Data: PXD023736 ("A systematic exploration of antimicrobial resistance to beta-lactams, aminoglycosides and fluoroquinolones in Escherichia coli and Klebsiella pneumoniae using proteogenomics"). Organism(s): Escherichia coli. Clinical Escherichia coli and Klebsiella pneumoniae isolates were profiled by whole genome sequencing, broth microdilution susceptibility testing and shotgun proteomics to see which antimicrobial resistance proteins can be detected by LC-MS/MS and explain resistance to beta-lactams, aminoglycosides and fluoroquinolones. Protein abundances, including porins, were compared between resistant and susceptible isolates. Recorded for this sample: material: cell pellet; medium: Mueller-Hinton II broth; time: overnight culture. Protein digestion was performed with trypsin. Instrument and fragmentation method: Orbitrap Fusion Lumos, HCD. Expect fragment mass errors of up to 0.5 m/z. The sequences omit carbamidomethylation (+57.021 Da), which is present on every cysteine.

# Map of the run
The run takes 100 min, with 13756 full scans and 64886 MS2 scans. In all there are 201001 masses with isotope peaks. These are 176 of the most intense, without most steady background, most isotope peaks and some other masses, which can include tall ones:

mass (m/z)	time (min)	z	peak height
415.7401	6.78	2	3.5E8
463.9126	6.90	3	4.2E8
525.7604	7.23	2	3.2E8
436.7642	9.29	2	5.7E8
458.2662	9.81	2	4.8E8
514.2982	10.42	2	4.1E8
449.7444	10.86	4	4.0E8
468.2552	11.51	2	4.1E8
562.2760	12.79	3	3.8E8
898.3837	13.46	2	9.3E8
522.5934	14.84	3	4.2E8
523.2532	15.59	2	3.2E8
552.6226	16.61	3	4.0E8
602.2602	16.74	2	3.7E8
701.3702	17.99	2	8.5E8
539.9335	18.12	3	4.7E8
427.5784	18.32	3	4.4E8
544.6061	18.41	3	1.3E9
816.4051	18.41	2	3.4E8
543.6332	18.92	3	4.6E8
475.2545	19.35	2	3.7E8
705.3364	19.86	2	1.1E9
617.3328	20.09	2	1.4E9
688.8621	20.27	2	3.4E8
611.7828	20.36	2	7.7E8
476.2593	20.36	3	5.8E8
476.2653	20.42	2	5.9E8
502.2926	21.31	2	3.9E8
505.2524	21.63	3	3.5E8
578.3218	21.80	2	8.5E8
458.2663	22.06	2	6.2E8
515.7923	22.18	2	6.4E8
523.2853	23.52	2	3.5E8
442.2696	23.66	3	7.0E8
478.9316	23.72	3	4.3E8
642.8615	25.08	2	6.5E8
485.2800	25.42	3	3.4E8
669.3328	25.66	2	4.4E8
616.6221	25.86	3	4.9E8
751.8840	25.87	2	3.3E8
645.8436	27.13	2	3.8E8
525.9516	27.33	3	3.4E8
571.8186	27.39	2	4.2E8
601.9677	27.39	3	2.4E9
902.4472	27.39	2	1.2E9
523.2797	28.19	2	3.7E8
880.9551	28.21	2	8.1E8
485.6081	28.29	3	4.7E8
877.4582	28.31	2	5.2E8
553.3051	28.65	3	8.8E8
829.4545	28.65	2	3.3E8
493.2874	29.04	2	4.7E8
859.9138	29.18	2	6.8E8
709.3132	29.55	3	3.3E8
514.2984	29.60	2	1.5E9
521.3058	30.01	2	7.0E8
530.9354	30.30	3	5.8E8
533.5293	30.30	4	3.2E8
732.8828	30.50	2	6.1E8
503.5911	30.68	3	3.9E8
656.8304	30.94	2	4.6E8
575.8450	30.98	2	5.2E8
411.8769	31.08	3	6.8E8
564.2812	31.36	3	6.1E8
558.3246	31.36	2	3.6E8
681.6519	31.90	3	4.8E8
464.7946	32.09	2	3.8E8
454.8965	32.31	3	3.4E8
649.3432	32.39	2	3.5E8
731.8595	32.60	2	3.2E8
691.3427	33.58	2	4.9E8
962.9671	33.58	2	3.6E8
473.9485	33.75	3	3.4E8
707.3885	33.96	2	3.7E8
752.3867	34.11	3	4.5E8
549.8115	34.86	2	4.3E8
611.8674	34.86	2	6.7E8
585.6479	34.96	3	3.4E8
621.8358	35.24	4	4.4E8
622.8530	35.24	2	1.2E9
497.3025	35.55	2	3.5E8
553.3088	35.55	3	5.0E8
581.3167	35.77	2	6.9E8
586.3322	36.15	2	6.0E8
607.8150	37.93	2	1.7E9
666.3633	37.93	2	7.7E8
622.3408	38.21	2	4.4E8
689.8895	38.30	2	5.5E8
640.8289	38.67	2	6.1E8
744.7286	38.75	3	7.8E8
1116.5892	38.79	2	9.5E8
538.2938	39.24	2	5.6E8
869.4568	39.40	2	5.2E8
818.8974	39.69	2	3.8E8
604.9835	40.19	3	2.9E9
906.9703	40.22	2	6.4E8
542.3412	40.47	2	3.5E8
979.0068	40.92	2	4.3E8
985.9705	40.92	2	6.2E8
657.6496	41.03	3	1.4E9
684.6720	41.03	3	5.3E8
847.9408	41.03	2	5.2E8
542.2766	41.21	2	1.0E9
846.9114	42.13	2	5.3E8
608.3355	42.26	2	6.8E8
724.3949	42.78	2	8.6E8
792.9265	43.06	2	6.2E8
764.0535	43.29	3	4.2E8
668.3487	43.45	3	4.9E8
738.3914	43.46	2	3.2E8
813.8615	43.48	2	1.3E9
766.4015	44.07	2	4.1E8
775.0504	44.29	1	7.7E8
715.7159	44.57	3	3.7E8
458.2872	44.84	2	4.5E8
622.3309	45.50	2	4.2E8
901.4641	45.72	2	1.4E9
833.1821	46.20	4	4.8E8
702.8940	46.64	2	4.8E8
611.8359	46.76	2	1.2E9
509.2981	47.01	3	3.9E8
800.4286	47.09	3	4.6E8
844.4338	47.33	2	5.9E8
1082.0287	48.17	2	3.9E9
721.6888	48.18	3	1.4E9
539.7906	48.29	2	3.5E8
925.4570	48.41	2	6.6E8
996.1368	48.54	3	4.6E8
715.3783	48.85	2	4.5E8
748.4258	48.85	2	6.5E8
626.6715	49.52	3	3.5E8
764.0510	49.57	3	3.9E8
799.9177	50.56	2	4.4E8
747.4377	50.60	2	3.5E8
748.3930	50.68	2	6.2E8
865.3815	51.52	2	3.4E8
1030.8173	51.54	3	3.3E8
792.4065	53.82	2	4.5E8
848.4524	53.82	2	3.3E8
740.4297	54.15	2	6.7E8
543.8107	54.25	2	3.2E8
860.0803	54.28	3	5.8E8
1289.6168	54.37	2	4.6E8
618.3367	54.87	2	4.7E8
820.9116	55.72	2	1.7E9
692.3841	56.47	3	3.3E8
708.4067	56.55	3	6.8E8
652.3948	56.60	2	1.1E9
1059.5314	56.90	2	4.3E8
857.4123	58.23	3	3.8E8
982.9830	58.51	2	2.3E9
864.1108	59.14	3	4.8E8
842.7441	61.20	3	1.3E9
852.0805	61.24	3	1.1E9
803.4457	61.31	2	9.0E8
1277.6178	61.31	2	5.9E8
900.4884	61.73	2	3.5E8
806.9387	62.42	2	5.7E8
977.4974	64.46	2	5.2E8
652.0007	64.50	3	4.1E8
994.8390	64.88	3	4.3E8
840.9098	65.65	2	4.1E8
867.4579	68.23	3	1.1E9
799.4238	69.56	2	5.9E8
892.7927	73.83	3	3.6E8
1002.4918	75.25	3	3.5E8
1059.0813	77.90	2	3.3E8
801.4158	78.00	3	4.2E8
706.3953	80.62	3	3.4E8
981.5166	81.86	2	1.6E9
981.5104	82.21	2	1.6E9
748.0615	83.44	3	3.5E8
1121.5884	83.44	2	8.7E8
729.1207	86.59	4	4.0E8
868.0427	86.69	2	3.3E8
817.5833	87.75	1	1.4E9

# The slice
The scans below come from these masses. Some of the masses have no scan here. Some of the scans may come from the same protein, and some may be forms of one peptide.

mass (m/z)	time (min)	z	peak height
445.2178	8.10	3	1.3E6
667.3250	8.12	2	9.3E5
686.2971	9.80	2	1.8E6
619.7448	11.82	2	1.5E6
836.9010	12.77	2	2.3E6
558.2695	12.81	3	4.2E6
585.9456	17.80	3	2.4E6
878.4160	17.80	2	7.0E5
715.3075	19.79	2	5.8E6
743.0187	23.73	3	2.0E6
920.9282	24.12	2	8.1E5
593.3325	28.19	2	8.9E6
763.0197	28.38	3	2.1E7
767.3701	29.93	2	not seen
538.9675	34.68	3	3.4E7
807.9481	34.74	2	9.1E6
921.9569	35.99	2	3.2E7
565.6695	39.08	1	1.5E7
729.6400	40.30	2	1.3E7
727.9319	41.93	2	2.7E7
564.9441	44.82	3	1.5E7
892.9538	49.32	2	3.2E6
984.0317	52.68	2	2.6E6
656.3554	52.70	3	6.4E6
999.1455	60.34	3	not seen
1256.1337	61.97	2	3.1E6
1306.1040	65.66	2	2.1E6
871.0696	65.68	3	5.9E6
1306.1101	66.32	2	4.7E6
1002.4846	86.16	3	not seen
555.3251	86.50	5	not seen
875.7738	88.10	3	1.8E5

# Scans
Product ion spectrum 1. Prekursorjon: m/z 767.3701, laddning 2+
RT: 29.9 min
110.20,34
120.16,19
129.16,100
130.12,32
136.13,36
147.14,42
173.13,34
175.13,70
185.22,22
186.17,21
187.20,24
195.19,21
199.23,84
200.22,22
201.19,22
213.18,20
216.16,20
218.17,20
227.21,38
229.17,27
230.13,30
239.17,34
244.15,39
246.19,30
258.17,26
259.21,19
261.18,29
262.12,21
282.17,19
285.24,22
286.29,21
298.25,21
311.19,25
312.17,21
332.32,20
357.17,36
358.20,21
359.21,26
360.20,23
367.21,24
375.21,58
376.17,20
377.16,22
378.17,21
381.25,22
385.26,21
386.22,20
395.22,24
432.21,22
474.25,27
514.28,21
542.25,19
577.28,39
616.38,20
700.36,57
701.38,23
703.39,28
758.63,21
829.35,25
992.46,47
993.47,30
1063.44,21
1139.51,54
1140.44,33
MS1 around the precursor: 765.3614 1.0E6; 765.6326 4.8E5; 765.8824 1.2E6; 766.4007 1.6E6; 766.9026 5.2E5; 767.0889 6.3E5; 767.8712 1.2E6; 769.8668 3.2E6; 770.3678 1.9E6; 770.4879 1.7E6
Assignments:
110.20  immonium H
120.16  immonium F
129.16  a2
136.13  immonium Y
175.13  y1
230.13  a3
258.17  b3
357.17  y3-H2O
367.21  a4
375.21  y3
376.17  y3 isotope
377.16  b4-H2O
395.22  b4
514.28  a5
542.25  b5
700.36  y6
701.38  y6 isotope
758.63  prec-H2O++
829.35  y7
992.46  y8
993.47  y8 isotope
1139.51  y9
1140.44  y9 isotope
Likeliest peptide: GVTHFYEPLDAER
Confidence: 99%
Also possible: -
Source protein: tRNA pseudouridine synthase A (truA, P65845)

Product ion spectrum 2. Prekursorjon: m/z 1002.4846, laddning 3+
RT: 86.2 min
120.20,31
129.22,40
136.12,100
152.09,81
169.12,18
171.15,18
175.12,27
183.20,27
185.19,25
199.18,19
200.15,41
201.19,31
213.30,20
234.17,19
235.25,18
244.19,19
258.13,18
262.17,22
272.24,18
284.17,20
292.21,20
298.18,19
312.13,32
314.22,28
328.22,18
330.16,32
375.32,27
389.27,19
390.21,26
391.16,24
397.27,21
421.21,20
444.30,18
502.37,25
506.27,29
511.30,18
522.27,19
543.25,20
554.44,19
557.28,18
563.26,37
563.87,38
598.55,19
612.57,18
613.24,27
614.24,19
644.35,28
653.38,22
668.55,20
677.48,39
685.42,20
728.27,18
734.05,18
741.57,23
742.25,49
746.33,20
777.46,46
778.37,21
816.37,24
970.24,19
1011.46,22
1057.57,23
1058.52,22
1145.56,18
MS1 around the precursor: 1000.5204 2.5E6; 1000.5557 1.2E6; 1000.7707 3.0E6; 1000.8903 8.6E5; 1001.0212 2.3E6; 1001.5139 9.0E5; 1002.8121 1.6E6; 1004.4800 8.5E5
Assignments:
120.20  immonium F
129.22  y1-H2O
136.12  immonium Y
199.18  y3++
375.32  b6++
389.27  b3-H2O
390.21  b3-NH3
397.27  y3
506.27  b8++
511.30  y4
522.27  b4
563.26  b9++
653.38  y6
677.48  b11++
742.25  b12++
777.46  b13++
816.37  y7
1011.46  b8
Likeliest peptide: HRLDVQFDNVEEAIAM(ox)SAM(ox)YAANHLK
Confidence: 90%
Also possible: -
Source protein: Pyruvate kinase II (pykA, P21599)

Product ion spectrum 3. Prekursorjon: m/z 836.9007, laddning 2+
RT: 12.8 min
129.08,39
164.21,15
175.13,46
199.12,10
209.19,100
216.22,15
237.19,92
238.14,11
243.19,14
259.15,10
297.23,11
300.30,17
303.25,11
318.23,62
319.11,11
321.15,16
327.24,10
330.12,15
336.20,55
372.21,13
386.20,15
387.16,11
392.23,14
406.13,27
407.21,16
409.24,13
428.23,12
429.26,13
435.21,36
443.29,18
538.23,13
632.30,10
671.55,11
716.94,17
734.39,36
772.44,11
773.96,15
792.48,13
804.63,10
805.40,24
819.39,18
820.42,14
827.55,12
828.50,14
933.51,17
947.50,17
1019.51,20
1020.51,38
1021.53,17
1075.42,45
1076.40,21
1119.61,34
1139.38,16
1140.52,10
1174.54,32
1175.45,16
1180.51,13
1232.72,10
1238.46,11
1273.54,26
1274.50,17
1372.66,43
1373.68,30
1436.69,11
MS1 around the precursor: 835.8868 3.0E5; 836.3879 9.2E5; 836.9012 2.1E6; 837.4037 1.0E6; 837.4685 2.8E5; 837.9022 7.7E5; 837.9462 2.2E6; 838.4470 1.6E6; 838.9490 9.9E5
Assignments:
175.13  y1
209.19  a2
237.19  b2
318.23  b3-H2O
336.20  b3
406.13  y3
435.21  b4
1139.38  y11
1140.52  y11 isotope
1238.46  y12
1436.69  y14
Likeliest peptide: HVVVVGAGNTAM(ox)DCAR
Confidence: 90%
Also possible: -
Source protein: Putative oxidoreductase YgfK (ygfK, Q8XD75)

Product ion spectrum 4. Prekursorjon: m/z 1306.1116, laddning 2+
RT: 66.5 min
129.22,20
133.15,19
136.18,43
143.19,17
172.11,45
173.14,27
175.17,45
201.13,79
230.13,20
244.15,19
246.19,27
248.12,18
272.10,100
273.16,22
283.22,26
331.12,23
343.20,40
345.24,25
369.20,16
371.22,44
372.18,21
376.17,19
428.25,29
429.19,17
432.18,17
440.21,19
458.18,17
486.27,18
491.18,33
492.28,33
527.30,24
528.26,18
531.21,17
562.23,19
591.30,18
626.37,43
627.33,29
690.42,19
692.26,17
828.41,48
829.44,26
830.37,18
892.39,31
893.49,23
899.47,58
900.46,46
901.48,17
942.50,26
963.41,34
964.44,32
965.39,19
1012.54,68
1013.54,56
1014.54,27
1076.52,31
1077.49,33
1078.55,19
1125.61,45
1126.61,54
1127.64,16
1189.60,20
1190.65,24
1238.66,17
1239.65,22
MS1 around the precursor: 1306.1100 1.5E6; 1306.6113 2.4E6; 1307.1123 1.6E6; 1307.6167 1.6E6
Assignments:
175.17  y1
201.13  b2
244.15  a3
246.19  y2
272.10  b3
343.20  a4
345.24  y3
371.22  b4
531.21  b5
591.30  y5
690.42  y6
892.39  y8
893.49  y8 isotope
963.41  y9
1076.52  y10
1189.60  y11
Likeliest peptide: AEAVCSQDAM(ox)DDIILASDVVM(ox)VAR
Confidence: 99%
Also possible: -
Source protein: Pyruvate kinase II (pykA, P21599)

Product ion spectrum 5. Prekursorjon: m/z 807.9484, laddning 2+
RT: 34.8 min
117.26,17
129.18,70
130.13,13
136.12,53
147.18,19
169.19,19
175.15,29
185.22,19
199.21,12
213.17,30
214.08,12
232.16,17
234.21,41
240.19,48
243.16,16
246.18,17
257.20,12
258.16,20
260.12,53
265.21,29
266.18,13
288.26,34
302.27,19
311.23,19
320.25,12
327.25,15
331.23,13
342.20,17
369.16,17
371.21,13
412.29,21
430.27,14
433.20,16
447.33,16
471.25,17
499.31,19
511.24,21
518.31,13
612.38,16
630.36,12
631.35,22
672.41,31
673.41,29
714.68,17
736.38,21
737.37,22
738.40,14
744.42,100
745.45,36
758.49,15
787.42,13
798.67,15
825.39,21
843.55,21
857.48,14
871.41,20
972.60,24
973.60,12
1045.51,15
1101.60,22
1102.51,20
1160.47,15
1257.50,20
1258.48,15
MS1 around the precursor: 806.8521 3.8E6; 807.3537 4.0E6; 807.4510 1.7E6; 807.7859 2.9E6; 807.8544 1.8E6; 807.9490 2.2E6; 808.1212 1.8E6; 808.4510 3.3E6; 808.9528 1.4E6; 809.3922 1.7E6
Assignments:
129.18  y1-H2O
147.18  y1
232.16  a2
234.21  y2
260.12  b2
412.29  b4-H2O
430.27  b4
447.33  y4
612.38  b6-H2O
630.36  b6
744.42  y7
745.45  y7 isotope
758.49  b7 or y14++
857.48  y8
871.41  b8
Likeliest peptide: VCLGAEKIPSINVSK
Confidence: 99%
Also possible: -
Source protein: Pyruvate kinase II (pykA, P21599)

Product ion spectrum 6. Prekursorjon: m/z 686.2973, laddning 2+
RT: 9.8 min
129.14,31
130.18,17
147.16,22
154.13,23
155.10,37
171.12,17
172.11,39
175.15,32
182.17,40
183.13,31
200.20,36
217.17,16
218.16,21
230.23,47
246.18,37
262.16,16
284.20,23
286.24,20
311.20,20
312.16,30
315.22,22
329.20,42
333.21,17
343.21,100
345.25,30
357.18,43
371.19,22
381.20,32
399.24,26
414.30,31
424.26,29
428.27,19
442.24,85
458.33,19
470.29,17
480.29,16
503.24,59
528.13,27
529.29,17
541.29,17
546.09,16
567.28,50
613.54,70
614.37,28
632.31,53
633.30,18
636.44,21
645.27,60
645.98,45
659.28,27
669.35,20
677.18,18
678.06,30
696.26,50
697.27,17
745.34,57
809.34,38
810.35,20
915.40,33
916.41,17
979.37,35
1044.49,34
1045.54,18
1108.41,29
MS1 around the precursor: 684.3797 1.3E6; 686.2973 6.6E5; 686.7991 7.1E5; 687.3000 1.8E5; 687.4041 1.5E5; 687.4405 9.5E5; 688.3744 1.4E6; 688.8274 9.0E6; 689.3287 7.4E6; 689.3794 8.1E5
Assignments:
172.11  a2
175.15  y1
182.17  b2-H2O
200.20  b2
262.16  y2
311.20  b3-H2O
312.16  b3-NH3
315.22  y3-H2O
329.20  b3
333.21  y3
399.24  b4-NH3
480.29  y4
567.28  y5
659.28  b6-NH3
677.18  prec-H2O++
696.26  y6
697.27  y6 isotope
809.34  y7
810.35  y7 isotope
Likeliest peptide: QAESM(ox)LESM(ox)ASR
Confidence: 99%
Also possible: -
Source protein: Protein YciE (yciE, P21363)

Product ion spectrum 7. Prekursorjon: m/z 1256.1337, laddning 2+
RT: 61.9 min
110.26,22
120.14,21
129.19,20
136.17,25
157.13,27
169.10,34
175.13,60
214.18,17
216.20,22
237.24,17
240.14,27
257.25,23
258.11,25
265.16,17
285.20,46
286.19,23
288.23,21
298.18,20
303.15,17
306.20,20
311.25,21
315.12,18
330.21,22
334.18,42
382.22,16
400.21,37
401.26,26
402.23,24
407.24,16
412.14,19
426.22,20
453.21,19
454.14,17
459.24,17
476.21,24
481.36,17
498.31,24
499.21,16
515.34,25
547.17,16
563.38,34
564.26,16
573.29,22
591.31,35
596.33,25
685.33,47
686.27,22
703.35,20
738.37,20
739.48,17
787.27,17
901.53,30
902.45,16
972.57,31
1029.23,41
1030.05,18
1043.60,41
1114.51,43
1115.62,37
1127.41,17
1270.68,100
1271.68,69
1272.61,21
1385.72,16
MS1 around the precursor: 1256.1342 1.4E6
Assignments:
120.14  immonium F
129.19  a2
157.13  b2
175.13  y1
240.14  b3-H2O
258.11  b3
288.23  y2
401.26  y3
426.22  a5
498.31  y4-NH3
515.34  y4
573.29  b6-H2O
591.31  b6
596.33  y5-H2O
685.33  y6
686.27  y6 isotope
738.37  b7
901.53  y8
902.45  y8 isotope
972.57  y9
1029.23  y20++
1043.60  y10
1114.51  y11
1115.62  y11 isotope
1270.68  y13
1271.68  y13 isotope
1385.72  y14
Likeliest peptide: GVTPVHFDSANDGVAAASEAVNLLR at M+1
Confidence: 75%
Also possible: GVTPVHFDSAN(deam)DGVAAASEAVNLLR - 15%
A deamidated peptide is hard to tell from a heavier isotope of the unmodified one.
Source protein: Pyruvate kinase II (pykA, P21599)

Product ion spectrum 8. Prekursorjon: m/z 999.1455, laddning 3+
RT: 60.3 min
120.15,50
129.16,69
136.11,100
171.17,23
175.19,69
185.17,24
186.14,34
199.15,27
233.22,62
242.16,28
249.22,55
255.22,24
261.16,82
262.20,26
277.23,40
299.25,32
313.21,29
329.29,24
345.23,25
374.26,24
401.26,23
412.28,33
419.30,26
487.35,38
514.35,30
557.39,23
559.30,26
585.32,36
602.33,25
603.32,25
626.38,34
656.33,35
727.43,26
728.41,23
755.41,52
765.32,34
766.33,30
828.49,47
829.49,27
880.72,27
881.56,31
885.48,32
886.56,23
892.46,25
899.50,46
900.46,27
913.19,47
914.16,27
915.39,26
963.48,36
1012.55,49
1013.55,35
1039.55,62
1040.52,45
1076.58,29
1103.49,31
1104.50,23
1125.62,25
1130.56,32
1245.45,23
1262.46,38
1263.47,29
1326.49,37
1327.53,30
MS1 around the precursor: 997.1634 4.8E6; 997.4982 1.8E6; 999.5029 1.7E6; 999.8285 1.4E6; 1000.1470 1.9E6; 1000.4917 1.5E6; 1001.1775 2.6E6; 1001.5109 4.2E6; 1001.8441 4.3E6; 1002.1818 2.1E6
Against scan 4, the neutral mass is about 384.21 Da heavier. Shared peaks include scan 4's y1, y3, y8, y9 and y10. Shifted by that mass: that scan's b2 to 585.32 (b5 here), b3 to 656.33 (b6 here), b4 to 755.41 (b7 here).
Assignments:
175.19  y1
345.23  y3
585.32  b5
656.33  b6
727.43  a7
755.41  b7
892.46  y8
963.48  y9
1076.58  y10
1130.56  b10
1245.45  b11
1326.49  b24++
Likeliest peptide: VERAEAVCSQDAM(ox)DDIILASDVVM(ox)VAR
Confidence: 90%
Also possible: -
Source protein: Pyruvate kinase II (pykA, P21599)

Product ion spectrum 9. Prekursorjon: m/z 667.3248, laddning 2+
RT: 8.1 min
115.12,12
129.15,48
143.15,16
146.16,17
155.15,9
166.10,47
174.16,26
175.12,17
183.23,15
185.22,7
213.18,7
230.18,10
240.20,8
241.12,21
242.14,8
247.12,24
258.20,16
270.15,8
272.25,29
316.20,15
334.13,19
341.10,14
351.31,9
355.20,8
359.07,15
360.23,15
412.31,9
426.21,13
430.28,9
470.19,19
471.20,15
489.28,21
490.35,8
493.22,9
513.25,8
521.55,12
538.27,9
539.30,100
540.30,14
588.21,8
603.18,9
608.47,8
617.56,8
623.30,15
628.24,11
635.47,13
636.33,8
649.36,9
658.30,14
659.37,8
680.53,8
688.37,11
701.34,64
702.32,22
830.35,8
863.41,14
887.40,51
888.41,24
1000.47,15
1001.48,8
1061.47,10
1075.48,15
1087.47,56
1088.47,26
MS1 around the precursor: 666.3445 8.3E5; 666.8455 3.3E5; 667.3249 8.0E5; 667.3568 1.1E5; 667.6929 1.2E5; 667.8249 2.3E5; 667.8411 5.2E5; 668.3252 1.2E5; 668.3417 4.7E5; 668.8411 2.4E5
Assignments:
175.12  y1
247.12  b2
316.20  b3-H2O
334.13  b3
351.31  y6++
360.23  y3
489.28  y4
490.35  y4 isotope
658.30  prec-H2O++
701.34  y6
702.32  y6 isotope
830.35  y7
887.40  y8
888.41  y8 isotope
1000.47  y9
1001.48  y9 isotope
1087.47  y10
1088.47  y10 isotope
Likeliest peptide: VM(ox)SLGEPDEKGR
Confidence: 99%
Also possible: -
Source protein: Putative oxidoreductase YgfK (ygfK, Q8XD75)

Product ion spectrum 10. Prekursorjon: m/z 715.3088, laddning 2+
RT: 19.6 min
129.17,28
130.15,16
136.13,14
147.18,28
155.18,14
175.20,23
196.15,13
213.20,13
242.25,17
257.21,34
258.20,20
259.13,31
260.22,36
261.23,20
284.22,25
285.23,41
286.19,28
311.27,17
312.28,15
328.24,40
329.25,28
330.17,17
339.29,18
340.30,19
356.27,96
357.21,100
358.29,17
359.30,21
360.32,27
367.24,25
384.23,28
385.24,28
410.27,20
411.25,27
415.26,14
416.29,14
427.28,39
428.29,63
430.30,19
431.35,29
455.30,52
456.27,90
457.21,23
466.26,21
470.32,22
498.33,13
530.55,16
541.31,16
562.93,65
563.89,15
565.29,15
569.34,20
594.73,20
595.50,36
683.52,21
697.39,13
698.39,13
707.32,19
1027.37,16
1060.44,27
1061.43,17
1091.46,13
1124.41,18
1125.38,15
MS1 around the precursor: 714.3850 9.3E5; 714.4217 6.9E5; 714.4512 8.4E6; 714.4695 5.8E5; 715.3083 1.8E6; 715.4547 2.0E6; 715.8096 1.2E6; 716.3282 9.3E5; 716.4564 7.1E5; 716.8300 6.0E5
Assignments:
129.17  b2
136.13  immonium Y
175.20  y1
242.25  b3
311.27  a4
339.29  b4
466.26  y4
594.73  y10++
1091.46  y9
Likeliest peptide: GALPGEEM(ox)YM(ox)SGR
Confidence: 90%
Also possible: -
Source protein: Putative oxidoreductase YgfK (ygfK, Q8XD75)

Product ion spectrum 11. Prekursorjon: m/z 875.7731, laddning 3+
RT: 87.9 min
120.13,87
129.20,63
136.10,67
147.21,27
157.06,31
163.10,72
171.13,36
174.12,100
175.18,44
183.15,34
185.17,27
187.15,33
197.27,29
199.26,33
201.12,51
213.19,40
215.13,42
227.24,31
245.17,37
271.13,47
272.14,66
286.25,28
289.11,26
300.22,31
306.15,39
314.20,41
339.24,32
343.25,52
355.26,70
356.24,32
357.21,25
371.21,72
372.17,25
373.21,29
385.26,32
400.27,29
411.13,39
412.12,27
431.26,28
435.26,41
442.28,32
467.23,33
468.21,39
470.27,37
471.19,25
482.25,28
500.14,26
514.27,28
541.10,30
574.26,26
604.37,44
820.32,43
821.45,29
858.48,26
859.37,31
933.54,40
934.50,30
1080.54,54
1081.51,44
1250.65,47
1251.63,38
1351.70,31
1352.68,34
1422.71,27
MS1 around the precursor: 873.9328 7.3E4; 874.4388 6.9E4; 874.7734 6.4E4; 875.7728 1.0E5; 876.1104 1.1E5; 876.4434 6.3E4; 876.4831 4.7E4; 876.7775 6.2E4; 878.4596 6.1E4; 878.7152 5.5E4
Assignments:
120.13  immonium F
157.06  y1-H2O
185.17  a2
213.19  b2
286.25  y4++
289.11  y2-NH3
306.15  y2
355.26  b4
500.14  y8++
Likeliest peptide: VIAAGANVVRMNFSHGSPEDHKMR at M+2
Confidence: 80%
Also possible: -
Source protein: Pyruvate kinase II (pykA, P21599), if the peptide is right

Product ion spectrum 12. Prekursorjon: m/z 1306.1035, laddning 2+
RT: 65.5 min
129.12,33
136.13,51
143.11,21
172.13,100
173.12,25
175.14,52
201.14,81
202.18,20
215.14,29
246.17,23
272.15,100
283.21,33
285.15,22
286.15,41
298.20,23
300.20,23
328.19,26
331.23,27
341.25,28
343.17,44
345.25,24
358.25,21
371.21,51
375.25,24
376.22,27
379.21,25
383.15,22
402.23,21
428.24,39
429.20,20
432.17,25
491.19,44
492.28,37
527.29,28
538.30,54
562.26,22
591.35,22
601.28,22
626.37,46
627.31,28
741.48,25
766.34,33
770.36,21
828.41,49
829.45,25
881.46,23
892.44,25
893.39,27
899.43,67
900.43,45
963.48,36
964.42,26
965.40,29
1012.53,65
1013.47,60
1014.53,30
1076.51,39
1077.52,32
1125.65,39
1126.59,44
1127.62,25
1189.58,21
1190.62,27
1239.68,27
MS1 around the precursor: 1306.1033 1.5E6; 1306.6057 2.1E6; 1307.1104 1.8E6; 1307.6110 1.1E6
The same precursor as scan 4. Recurring here: scan 4's y1, y2, y3, y5, y8, y9, y10 and y11.
Assignments:
175.14  y1
201.14  b2
246.17  y2
272.15  b3
328.19  y3-NH3
343.17  a4
345.25  y3
371.21  b4
591.35  y5
601.28  b6-NH3
892.44  y8
963.48  y9
964.42  y9 isotope
1076.51  y10
1077.52  y10 isotope
1189.58  y11
Likeliest peptide: AEAVCSQDAM(ox)DDIILASDVVM(ox)VAR
Confidence: 99%
Also possible: -
Source protein: Pyruvate kinase II (pykA, P21599)

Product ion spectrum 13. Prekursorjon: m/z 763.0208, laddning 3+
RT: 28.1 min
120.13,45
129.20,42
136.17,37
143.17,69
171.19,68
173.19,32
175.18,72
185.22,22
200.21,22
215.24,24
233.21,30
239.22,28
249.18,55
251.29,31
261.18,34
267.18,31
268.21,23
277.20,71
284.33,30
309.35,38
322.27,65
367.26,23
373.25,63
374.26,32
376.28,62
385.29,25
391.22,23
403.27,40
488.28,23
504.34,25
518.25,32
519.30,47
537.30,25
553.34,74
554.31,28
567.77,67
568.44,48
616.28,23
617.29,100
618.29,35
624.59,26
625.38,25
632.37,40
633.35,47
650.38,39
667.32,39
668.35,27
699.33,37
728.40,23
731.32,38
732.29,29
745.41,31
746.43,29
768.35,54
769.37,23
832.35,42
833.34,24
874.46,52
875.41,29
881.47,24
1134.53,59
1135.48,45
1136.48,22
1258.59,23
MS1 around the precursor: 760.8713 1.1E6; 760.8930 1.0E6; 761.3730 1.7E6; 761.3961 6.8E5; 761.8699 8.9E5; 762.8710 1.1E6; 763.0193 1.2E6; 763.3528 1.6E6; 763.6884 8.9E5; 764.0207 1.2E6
Assignments:
129.20  y1-H2O
239.22  a2
267.18  b2
385.29  y9+++
519.30  y4
567.77  b9++
616.28  b10-H2O++
768.35  y12++
881.47  b7
1134.53  b9
1135.48  b9 isotope
Likeliest peptide: HEEEQVERPDEDKM(ox)LMQK
Confidence: 45%
Also possible: HEEEQVERPDEDKMLM(ox)QK - 35%
The fragments leave the site open.
Source protein: Phage minor tail protein (ECs_1113, Q8X5D5), if the peptide is right

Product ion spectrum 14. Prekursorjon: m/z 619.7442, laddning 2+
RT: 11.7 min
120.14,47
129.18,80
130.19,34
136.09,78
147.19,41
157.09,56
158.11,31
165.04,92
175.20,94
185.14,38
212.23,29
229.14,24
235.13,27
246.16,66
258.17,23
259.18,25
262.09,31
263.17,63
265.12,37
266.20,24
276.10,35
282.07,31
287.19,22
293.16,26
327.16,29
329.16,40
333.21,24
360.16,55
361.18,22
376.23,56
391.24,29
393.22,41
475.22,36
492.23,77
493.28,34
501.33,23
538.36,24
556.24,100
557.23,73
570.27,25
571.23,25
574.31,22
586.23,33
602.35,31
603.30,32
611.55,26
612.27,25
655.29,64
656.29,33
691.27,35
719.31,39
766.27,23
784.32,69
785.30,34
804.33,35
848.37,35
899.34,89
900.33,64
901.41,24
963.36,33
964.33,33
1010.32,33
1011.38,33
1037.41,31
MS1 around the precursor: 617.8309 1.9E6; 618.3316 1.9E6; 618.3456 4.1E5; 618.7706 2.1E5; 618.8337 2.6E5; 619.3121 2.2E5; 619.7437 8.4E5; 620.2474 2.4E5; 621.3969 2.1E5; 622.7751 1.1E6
Assignments:
120.14  a1
136.09  immonium Y
157.09  y1-H2O
175.20  y1
229.14  y2-NH3
246.16  y2
258.17  b2-H2O
259.18  b2-NH3
276.10  b2
360.16  y5++
391.24  b3
393.22  y3
556.24  y4
611.55  prec-NH3++
719.31  y5
848.37  y6
963.36  y7
Likeliest peptide: M(ox)QDEYYM(ox)AR
Confidence: 99%
Also possible: -
Source protein: Riboflavin biosynthesis protein RibD (ribD, P25539)

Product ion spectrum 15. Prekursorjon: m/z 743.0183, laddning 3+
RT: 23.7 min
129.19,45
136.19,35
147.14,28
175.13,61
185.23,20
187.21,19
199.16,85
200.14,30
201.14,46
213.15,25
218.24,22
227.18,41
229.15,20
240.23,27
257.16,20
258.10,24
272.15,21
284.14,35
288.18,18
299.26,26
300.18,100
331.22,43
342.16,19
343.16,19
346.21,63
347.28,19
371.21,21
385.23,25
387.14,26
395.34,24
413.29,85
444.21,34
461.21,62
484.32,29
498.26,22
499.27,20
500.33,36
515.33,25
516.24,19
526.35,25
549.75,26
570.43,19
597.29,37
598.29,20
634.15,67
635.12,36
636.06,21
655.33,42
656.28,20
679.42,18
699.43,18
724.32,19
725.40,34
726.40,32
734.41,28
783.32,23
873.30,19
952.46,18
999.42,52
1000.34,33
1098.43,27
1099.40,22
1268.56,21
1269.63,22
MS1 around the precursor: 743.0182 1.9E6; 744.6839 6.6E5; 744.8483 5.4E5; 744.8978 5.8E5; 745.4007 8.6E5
Assignments:
175.13  y1
199.16  a2
227.18  b2
272.15  y2-NH3
346.21  y3
444.21  y4-NH3
461.21  y4
484.32  b4
500.33  y9++
549.75  y10++
598.29  y5
655.33  y6
656.28  y6 isotope
734.41  y14++
783.32  y7
999.42  y9
1000.34  y9 isotope
1098.43  y10
1099.40  y10 isotope
1268.56  y12
Likeliest peptide: IIEQM(ox)EAQGIVSEQGHN(deam)GNR
Confidence: 85%
Also possible: IIEQM(ox)EAQGIVSEQGHNGN(deam)R - 10%
The fragments leave the site open.
Source protein: DNA translocase FtsK (ftsK, Q8X5H9)

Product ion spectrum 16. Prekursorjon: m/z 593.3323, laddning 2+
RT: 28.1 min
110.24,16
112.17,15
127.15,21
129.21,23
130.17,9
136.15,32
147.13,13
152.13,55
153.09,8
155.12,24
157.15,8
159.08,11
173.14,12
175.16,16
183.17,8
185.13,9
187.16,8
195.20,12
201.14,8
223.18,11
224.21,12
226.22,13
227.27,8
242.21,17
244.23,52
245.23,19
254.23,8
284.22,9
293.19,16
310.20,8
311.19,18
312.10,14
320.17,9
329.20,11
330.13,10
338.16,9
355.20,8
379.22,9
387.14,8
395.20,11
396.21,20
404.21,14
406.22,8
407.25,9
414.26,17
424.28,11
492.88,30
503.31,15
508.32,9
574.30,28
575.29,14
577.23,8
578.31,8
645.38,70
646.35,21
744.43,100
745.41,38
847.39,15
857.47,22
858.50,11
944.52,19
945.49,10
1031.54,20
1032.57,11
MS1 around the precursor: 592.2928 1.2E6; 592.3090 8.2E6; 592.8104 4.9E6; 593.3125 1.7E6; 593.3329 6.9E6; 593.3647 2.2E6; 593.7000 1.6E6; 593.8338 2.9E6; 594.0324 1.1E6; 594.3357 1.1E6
Assignments:
127.15  a2
155.12  b2
157.15  y1-H2O
175.16  y1
242.21  b3
311.19  b4-H2O
329.20  b4 or y3-H2O
404.21  y4
414.26  a5
424.28  b5-H2O
503.31  y5
574.30  y6
575.29  y6 isotope
645.38  y7
646.35  y7 isotope
744.43  y8
745.41  y8 isotope
857.47  y9
858.50  y9 isotope
944.52  y10
945.49  y10 isotope
1031.54  y11
1032.57  y11 isotope
Likeliest peptide: GPSSIVAAVGTAR
Confidence: 99%
Also possible: -
Source protein: Putative oxidoreductase YgfK (ygfK, Q8XD75)

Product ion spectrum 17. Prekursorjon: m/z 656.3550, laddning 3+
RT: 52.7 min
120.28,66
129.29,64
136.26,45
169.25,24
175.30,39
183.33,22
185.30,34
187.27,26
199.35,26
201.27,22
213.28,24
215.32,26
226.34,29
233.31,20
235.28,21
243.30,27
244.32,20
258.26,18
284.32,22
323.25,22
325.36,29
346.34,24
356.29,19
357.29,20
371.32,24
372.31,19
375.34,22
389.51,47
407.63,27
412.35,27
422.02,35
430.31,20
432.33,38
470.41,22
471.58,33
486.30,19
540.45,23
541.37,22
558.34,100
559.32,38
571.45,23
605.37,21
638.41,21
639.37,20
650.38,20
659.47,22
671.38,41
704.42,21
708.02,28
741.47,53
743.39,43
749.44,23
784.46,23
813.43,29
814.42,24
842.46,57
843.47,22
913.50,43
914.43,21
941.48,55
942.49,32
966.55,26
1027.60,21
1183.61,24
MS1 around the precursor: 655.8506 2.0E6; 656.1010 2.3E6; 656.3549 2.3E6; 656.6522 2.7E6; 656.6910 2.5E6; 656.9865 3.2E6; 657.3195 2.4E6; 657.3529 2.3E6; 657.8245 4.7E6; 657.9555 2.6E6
Assignments:
346.34  y3
422.02  b7++
430.31  b3
471.58  b8++
558.34  y5
559.32  y5 isotope
650.38  prec-H2O+++
671.38  y6
743.39  b6
784.46  y7
842.46  b7
843.47  b7 isotope
913.50  y8
914.43  y8 isotope
941.48  b8
942.49  b8 isotope
1183.61  b10
Likeliest peptide: LCRPSEVVLEILPDAQK
Confidence: 90%
Also possible: -
Source protein: Arsenate reductase (arsC, P0AB96)

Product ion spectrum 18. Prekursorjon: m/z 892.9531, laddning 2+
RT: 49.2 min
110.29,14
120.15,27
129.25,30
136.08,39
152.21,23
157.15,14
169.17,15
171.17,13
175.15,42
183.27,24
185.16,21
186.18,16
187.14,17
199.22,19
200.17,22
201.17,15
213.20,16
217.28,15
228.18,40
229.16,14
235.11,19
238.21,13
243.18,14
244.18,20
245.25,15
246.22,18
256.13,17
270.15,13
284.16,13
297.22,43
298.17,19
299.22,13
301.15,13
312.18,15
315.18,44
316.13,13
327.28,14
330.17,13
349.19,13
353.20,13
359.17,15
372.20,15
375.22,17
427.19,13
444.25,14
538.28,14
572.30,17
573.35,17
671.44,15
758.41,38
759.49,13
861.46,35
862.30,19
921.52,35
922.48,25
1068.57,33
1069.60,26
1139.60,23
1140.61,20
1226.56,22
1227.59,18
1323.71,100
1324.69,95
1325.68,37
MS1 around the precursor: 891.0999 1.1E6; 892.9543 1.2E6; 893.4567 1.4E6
Assignments:
120.15  immonium F
136.08  immonium Y
157.15  y1-H2O
175.15  y1
200.17  a2
228.18  b2
246.22  y2
297.22  b3-H2O
315.18  b3
444.25  b4-H2O
572.30  y5
671.44  y6
758.41  y7
759.49  y7 isotope
921.52  y8
922.48  y8 isotope
1068.57  y9
1069.60  y9 isotope
1139.60  y10
1140.61  y10 isotope
1226.56  y11
1227.59  y11 isotope
1323.71  y12
1324.69  y12 isotope
Likeliest peptide: LNSM(ox)PSAFYSVNLVAR
Confidence: 99%
Also possible: -
Source protein: Protoporphyrinogen IX dehydrogenase [quinone] (hemG, P0ACB6)

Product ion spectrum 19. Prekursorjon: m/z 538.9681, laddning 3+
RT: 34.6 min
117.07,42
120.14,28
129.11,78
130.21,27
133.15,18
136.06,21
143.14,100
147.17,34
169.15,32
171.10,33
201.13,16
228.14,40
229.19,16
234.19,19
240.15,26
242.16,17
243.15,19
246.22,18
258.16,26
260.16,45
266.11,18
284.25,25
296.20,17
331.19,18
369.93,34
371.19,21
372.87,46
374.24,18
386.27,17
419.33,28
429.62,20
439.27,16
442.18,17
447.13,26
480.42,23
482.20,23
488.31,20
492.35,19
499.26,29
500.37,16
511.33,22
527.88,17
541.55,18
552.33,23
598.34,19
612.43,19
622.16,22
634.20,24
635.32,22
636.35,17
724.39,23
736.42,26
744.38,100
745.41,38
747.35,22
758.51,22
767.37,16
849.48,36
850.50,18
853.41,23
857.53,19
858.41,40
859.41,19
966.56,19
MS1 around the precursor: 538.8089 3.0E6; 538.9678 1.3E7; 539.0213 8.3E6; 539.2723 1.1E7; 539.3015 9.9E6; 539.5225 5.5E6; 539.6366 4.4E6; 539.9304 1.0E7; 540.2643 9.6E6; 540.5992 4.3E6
The same neutral mass as scan 5, at another charge and at about the same time. Shared peaks include scan 5's b2, y1, y2, y4, y7 and y8.
Assignments:
129.11  y1-H2O
147.17  y1
234.19  y2
260.16  b2
372.87  y7++
429.62  y8++
447.13  y4
622.16  y12++
744.38  y7
745.41  y7 isotope
758.51  y14++ or b7
857.53  y8
Likeliest peptide: VCLGAEKIPSINVSK
Confidence: 99%
Also possible: -
Source protein: Pyruvate kinase II (pykA, P21599)

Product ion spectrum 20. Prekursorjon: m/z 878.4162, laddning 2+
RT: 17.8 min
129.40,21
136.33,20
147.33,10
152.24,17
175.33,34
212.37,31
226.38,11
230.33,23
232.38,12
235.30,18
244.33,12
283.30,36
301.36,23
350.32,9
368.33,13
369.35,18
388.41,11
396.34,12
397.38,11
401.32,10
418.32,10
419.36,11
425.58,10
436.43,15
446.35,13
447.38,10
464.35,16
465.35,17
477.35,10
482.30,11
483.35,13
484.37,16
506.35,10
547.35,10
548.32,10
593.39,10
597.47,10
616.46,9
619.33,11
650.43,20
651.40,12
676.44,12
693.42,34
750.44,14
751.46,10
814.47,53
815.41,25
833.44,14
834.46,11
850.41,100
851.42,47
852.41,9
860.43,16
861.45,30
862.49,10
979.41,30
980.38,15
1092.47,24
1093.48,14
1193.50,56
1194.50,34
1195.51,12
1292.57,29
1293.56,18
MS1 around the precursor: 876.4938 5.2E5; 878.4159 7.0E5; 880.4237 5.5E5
Assignments:
136.33  immonium Y
175.33  y1
212.37  b3-H2O
230.33  b3
232.38  y2
283.30  b4-H2O
301.36  b4
369.35  y3
436.43  a5
446.35  b5-H2O
464.35  b5
506.35  y4
593.39  y5
597.47  y10++
814.47  y14++
833.44  y7-NH3
850.41  y7
851.42  y7 isotope
979.41  y8
980.38  y8 isotope
1092.47  y9
1093.48  y9 isotope
1193.50  y10
1194.50  y10 isotope
1292.57  y11
1293.56  y11 isotope
Likeliest peptide: GATAYVTLEPCSHHGR
Confidence: 99%
Also possible: -
Source protein: Riboflavin biosynthesis protein RibD (ribD, P25539)

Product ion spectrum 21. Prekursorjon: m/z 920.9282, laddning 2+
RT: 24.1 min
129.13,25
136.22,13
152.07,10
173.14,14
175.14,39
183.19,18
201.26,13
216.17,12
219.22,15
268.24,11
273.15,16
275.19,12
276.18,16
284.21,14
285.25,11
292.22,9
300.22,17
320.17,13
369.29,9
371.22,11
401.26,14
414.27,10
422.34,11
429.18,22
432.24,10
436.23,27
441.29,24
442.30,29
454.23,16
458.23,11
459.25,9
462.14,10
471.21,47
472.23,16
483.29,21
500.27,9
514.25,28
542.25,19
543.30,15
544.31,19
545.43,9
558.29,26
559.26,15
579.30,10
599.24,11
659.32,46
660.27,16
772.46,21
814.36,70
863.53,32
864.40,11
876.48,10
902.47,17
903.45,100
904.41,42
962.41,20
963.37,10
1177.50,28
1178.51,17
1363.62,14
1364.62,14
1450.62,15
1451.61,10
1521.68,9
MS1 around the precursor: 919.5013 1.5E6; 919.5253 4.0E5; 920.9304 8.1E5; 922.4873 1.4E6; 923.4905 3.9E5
Assignments:
173.14  b2
175.14  y1
292.22  a3
320.17  b3
454.23  y4-NH3
471.21  y4
472.23  y4 isotope
558.29  y5
659.32  y6
660.27  y6 isotope
772.46  y7
962.41  y8
963.37  y8 isotope
1177.50  y10
1178.51  y10 isotope
1363.62  y12
1364.62  y12 isotope
1450.62  y13 or b14-NH3
1521.68  y14
Likeliest peptide: TAM(ox)ASGESQW(kyn)ITSPQAR
Confidence: 90%
Also possible: -
Source protein: Riboflavin biosynthesis protein RibD (ribD, P25539)

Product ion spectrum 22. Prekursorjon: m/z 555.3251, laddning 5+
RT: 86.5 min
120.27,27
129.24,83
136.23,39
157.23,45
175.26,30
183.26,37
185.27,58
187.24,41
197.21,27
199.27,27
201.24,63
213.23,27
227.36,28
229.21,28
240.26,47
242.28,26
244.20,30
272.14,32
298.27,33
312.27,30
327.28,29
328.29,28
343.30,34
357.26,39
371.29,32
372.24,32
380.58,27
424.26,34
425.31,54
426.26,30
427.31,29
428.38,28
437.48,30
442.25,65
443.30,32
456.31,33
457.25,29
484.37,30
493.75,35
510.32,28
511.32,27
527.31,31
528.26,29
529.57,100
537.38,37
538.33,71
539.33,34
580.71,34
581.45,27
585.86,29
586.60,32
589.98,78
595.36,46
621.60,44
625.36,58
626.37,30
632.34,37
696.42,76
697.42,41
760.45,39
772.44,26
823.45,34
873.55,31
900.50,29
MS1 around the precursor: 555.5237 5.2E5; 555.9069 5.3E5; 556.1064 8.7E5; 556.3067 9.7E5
Assignments:
175.26  y1
213.23  y3++
298.27  b5++
312.27  y2
425.31  y3
538.33  y4
539.33  y4 isotope
595.36  b5
625.36  y5
626.37  y5 isotope
696.42  y6
697.42  y6 isotope
823.45  b7
Likeliest peptide: QRPVNLDLQTIRFPITAIASILHR
Confidence: 90%
Also possible: -
Source protein: Succinate dehydrogenase cytochrome b556 subunit (sdhC, P69055)

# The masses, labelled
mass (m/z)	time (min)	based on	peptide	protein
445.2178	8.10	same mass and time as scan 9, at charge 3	VM(ox)SLGEPDEKGR	ygfK
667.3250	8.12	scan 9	VM(ox)SLGEPDEKGR	ygfK
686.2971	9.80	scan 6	QAESM(ox)LESM(ox)ASR	yciE
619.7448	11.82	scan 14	M(ox)QDEYYM(ox)AR	ribD
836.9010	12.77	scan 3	HVVVVGAGNTAM(ox)DCAR	ygfK
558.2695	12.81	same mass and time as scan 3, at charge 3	HVVVVGAGNTAM(ox)DCAR	ygfK
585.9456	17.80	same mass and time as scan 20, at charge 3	GATAYVTLEPCSHHGR	ribD
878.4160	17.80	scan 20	GATAYVTLEPCSHHGR	ribD
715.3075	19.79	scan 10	GALPGEEM(ox)YM(ox)SGR	ygfK
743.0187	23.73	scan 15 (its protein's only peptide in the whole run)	IIEQM(ox)EAQGIVSEQGHN(deam)GNR (site uncertain)	ftsK (rests on one peptide)
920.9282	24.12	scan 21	TAM(ox)ASGESQW(kyn)ITSPQAR	ribD
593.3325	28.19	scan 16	GPSSIVAAVGTAR	ygfK
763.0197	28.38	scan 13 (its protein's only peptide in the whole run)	HEEEQVERPDEDKM(ox)LMQK (only a guess)	Phage minor tail protein (Q8X5D5), if the peptide is right (rests on one peptide)
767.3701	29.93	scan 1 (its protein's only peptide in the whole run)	GVTHFYEPLDAER	truA (rests on one peptide)
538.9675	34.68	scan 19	VCLGAEKIPSINVSK	pykA
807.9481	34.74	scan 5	VCLGAEKIPSINVSK	pykA
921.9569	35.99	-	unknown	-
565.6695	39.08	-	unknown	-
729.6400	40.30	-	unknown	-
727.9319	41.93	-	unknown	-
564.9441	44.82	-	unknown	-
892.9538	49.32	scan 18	LNSM(ox)PSAFYSVNLVAR	hemG
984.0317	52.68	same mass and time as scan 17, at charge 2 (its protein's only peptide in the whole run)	LCRPSEVVLEILPDAQK	arsC (rests on one peptide)
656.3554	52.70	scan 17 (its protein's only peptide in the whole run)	LCRPSEVVLEILPDAQK	arsC (rests on one peptide)
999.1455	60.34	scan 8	VERAEAVCSQDAM(ox)DDIILASDVVM(ox)VAR	pykA
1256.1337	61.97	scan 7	GVTPVHFDSANDGVAAASEAVNLLR at M+1 (uncertain)	pykA
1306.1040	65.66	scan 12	AEAVCSQDAM(ox)DDIILASDVVM(ox)VAR	pykA
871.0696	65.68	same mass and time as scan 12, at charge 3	AEAVCSQDAM(ox)DDIILASDVVM(ox)VAR	pykA
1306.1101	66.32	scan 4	AEAVCSQDAM(ox)DDIILASDVVM(ox)VAR	pykA
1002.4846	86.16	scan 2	HRLDVQFDNVEEAIAM(ox)SAM(ox)YAANHLK	pykA
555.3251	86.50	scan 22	QRPVNLDLQTIRFPITAIASILHR	sdhC
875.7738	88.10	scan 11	VIAAGANVVRMNFSHGSPEDHKMR at M+2 (uncertain)	pykA, if the peptide is right

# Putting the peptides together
- Scans 2, 4, 5, 7, 8, 12 and 19: 5 peptides of Pyruvate kinase II (pykA, P21599). These scans cover residues 224-250, 337-377 and 422-446 of its 480 residues. Scan 11 may belong here too.
- Scans 3, 9, 10 and 16: 4 peptides of Putative oxidoreductase YgfK (ygfK, Q8XD75). These scans cover residues 326-338, 680-695, 753-764 and 829-841 of its 1032 residues.
- Scans 14, 20 and 21: 3 peptides of Riboflavin biosynthesis protein RibD (ribD, P25539). These scans cover residues 1-9, 65-80 and 161-177 of its 367 residues.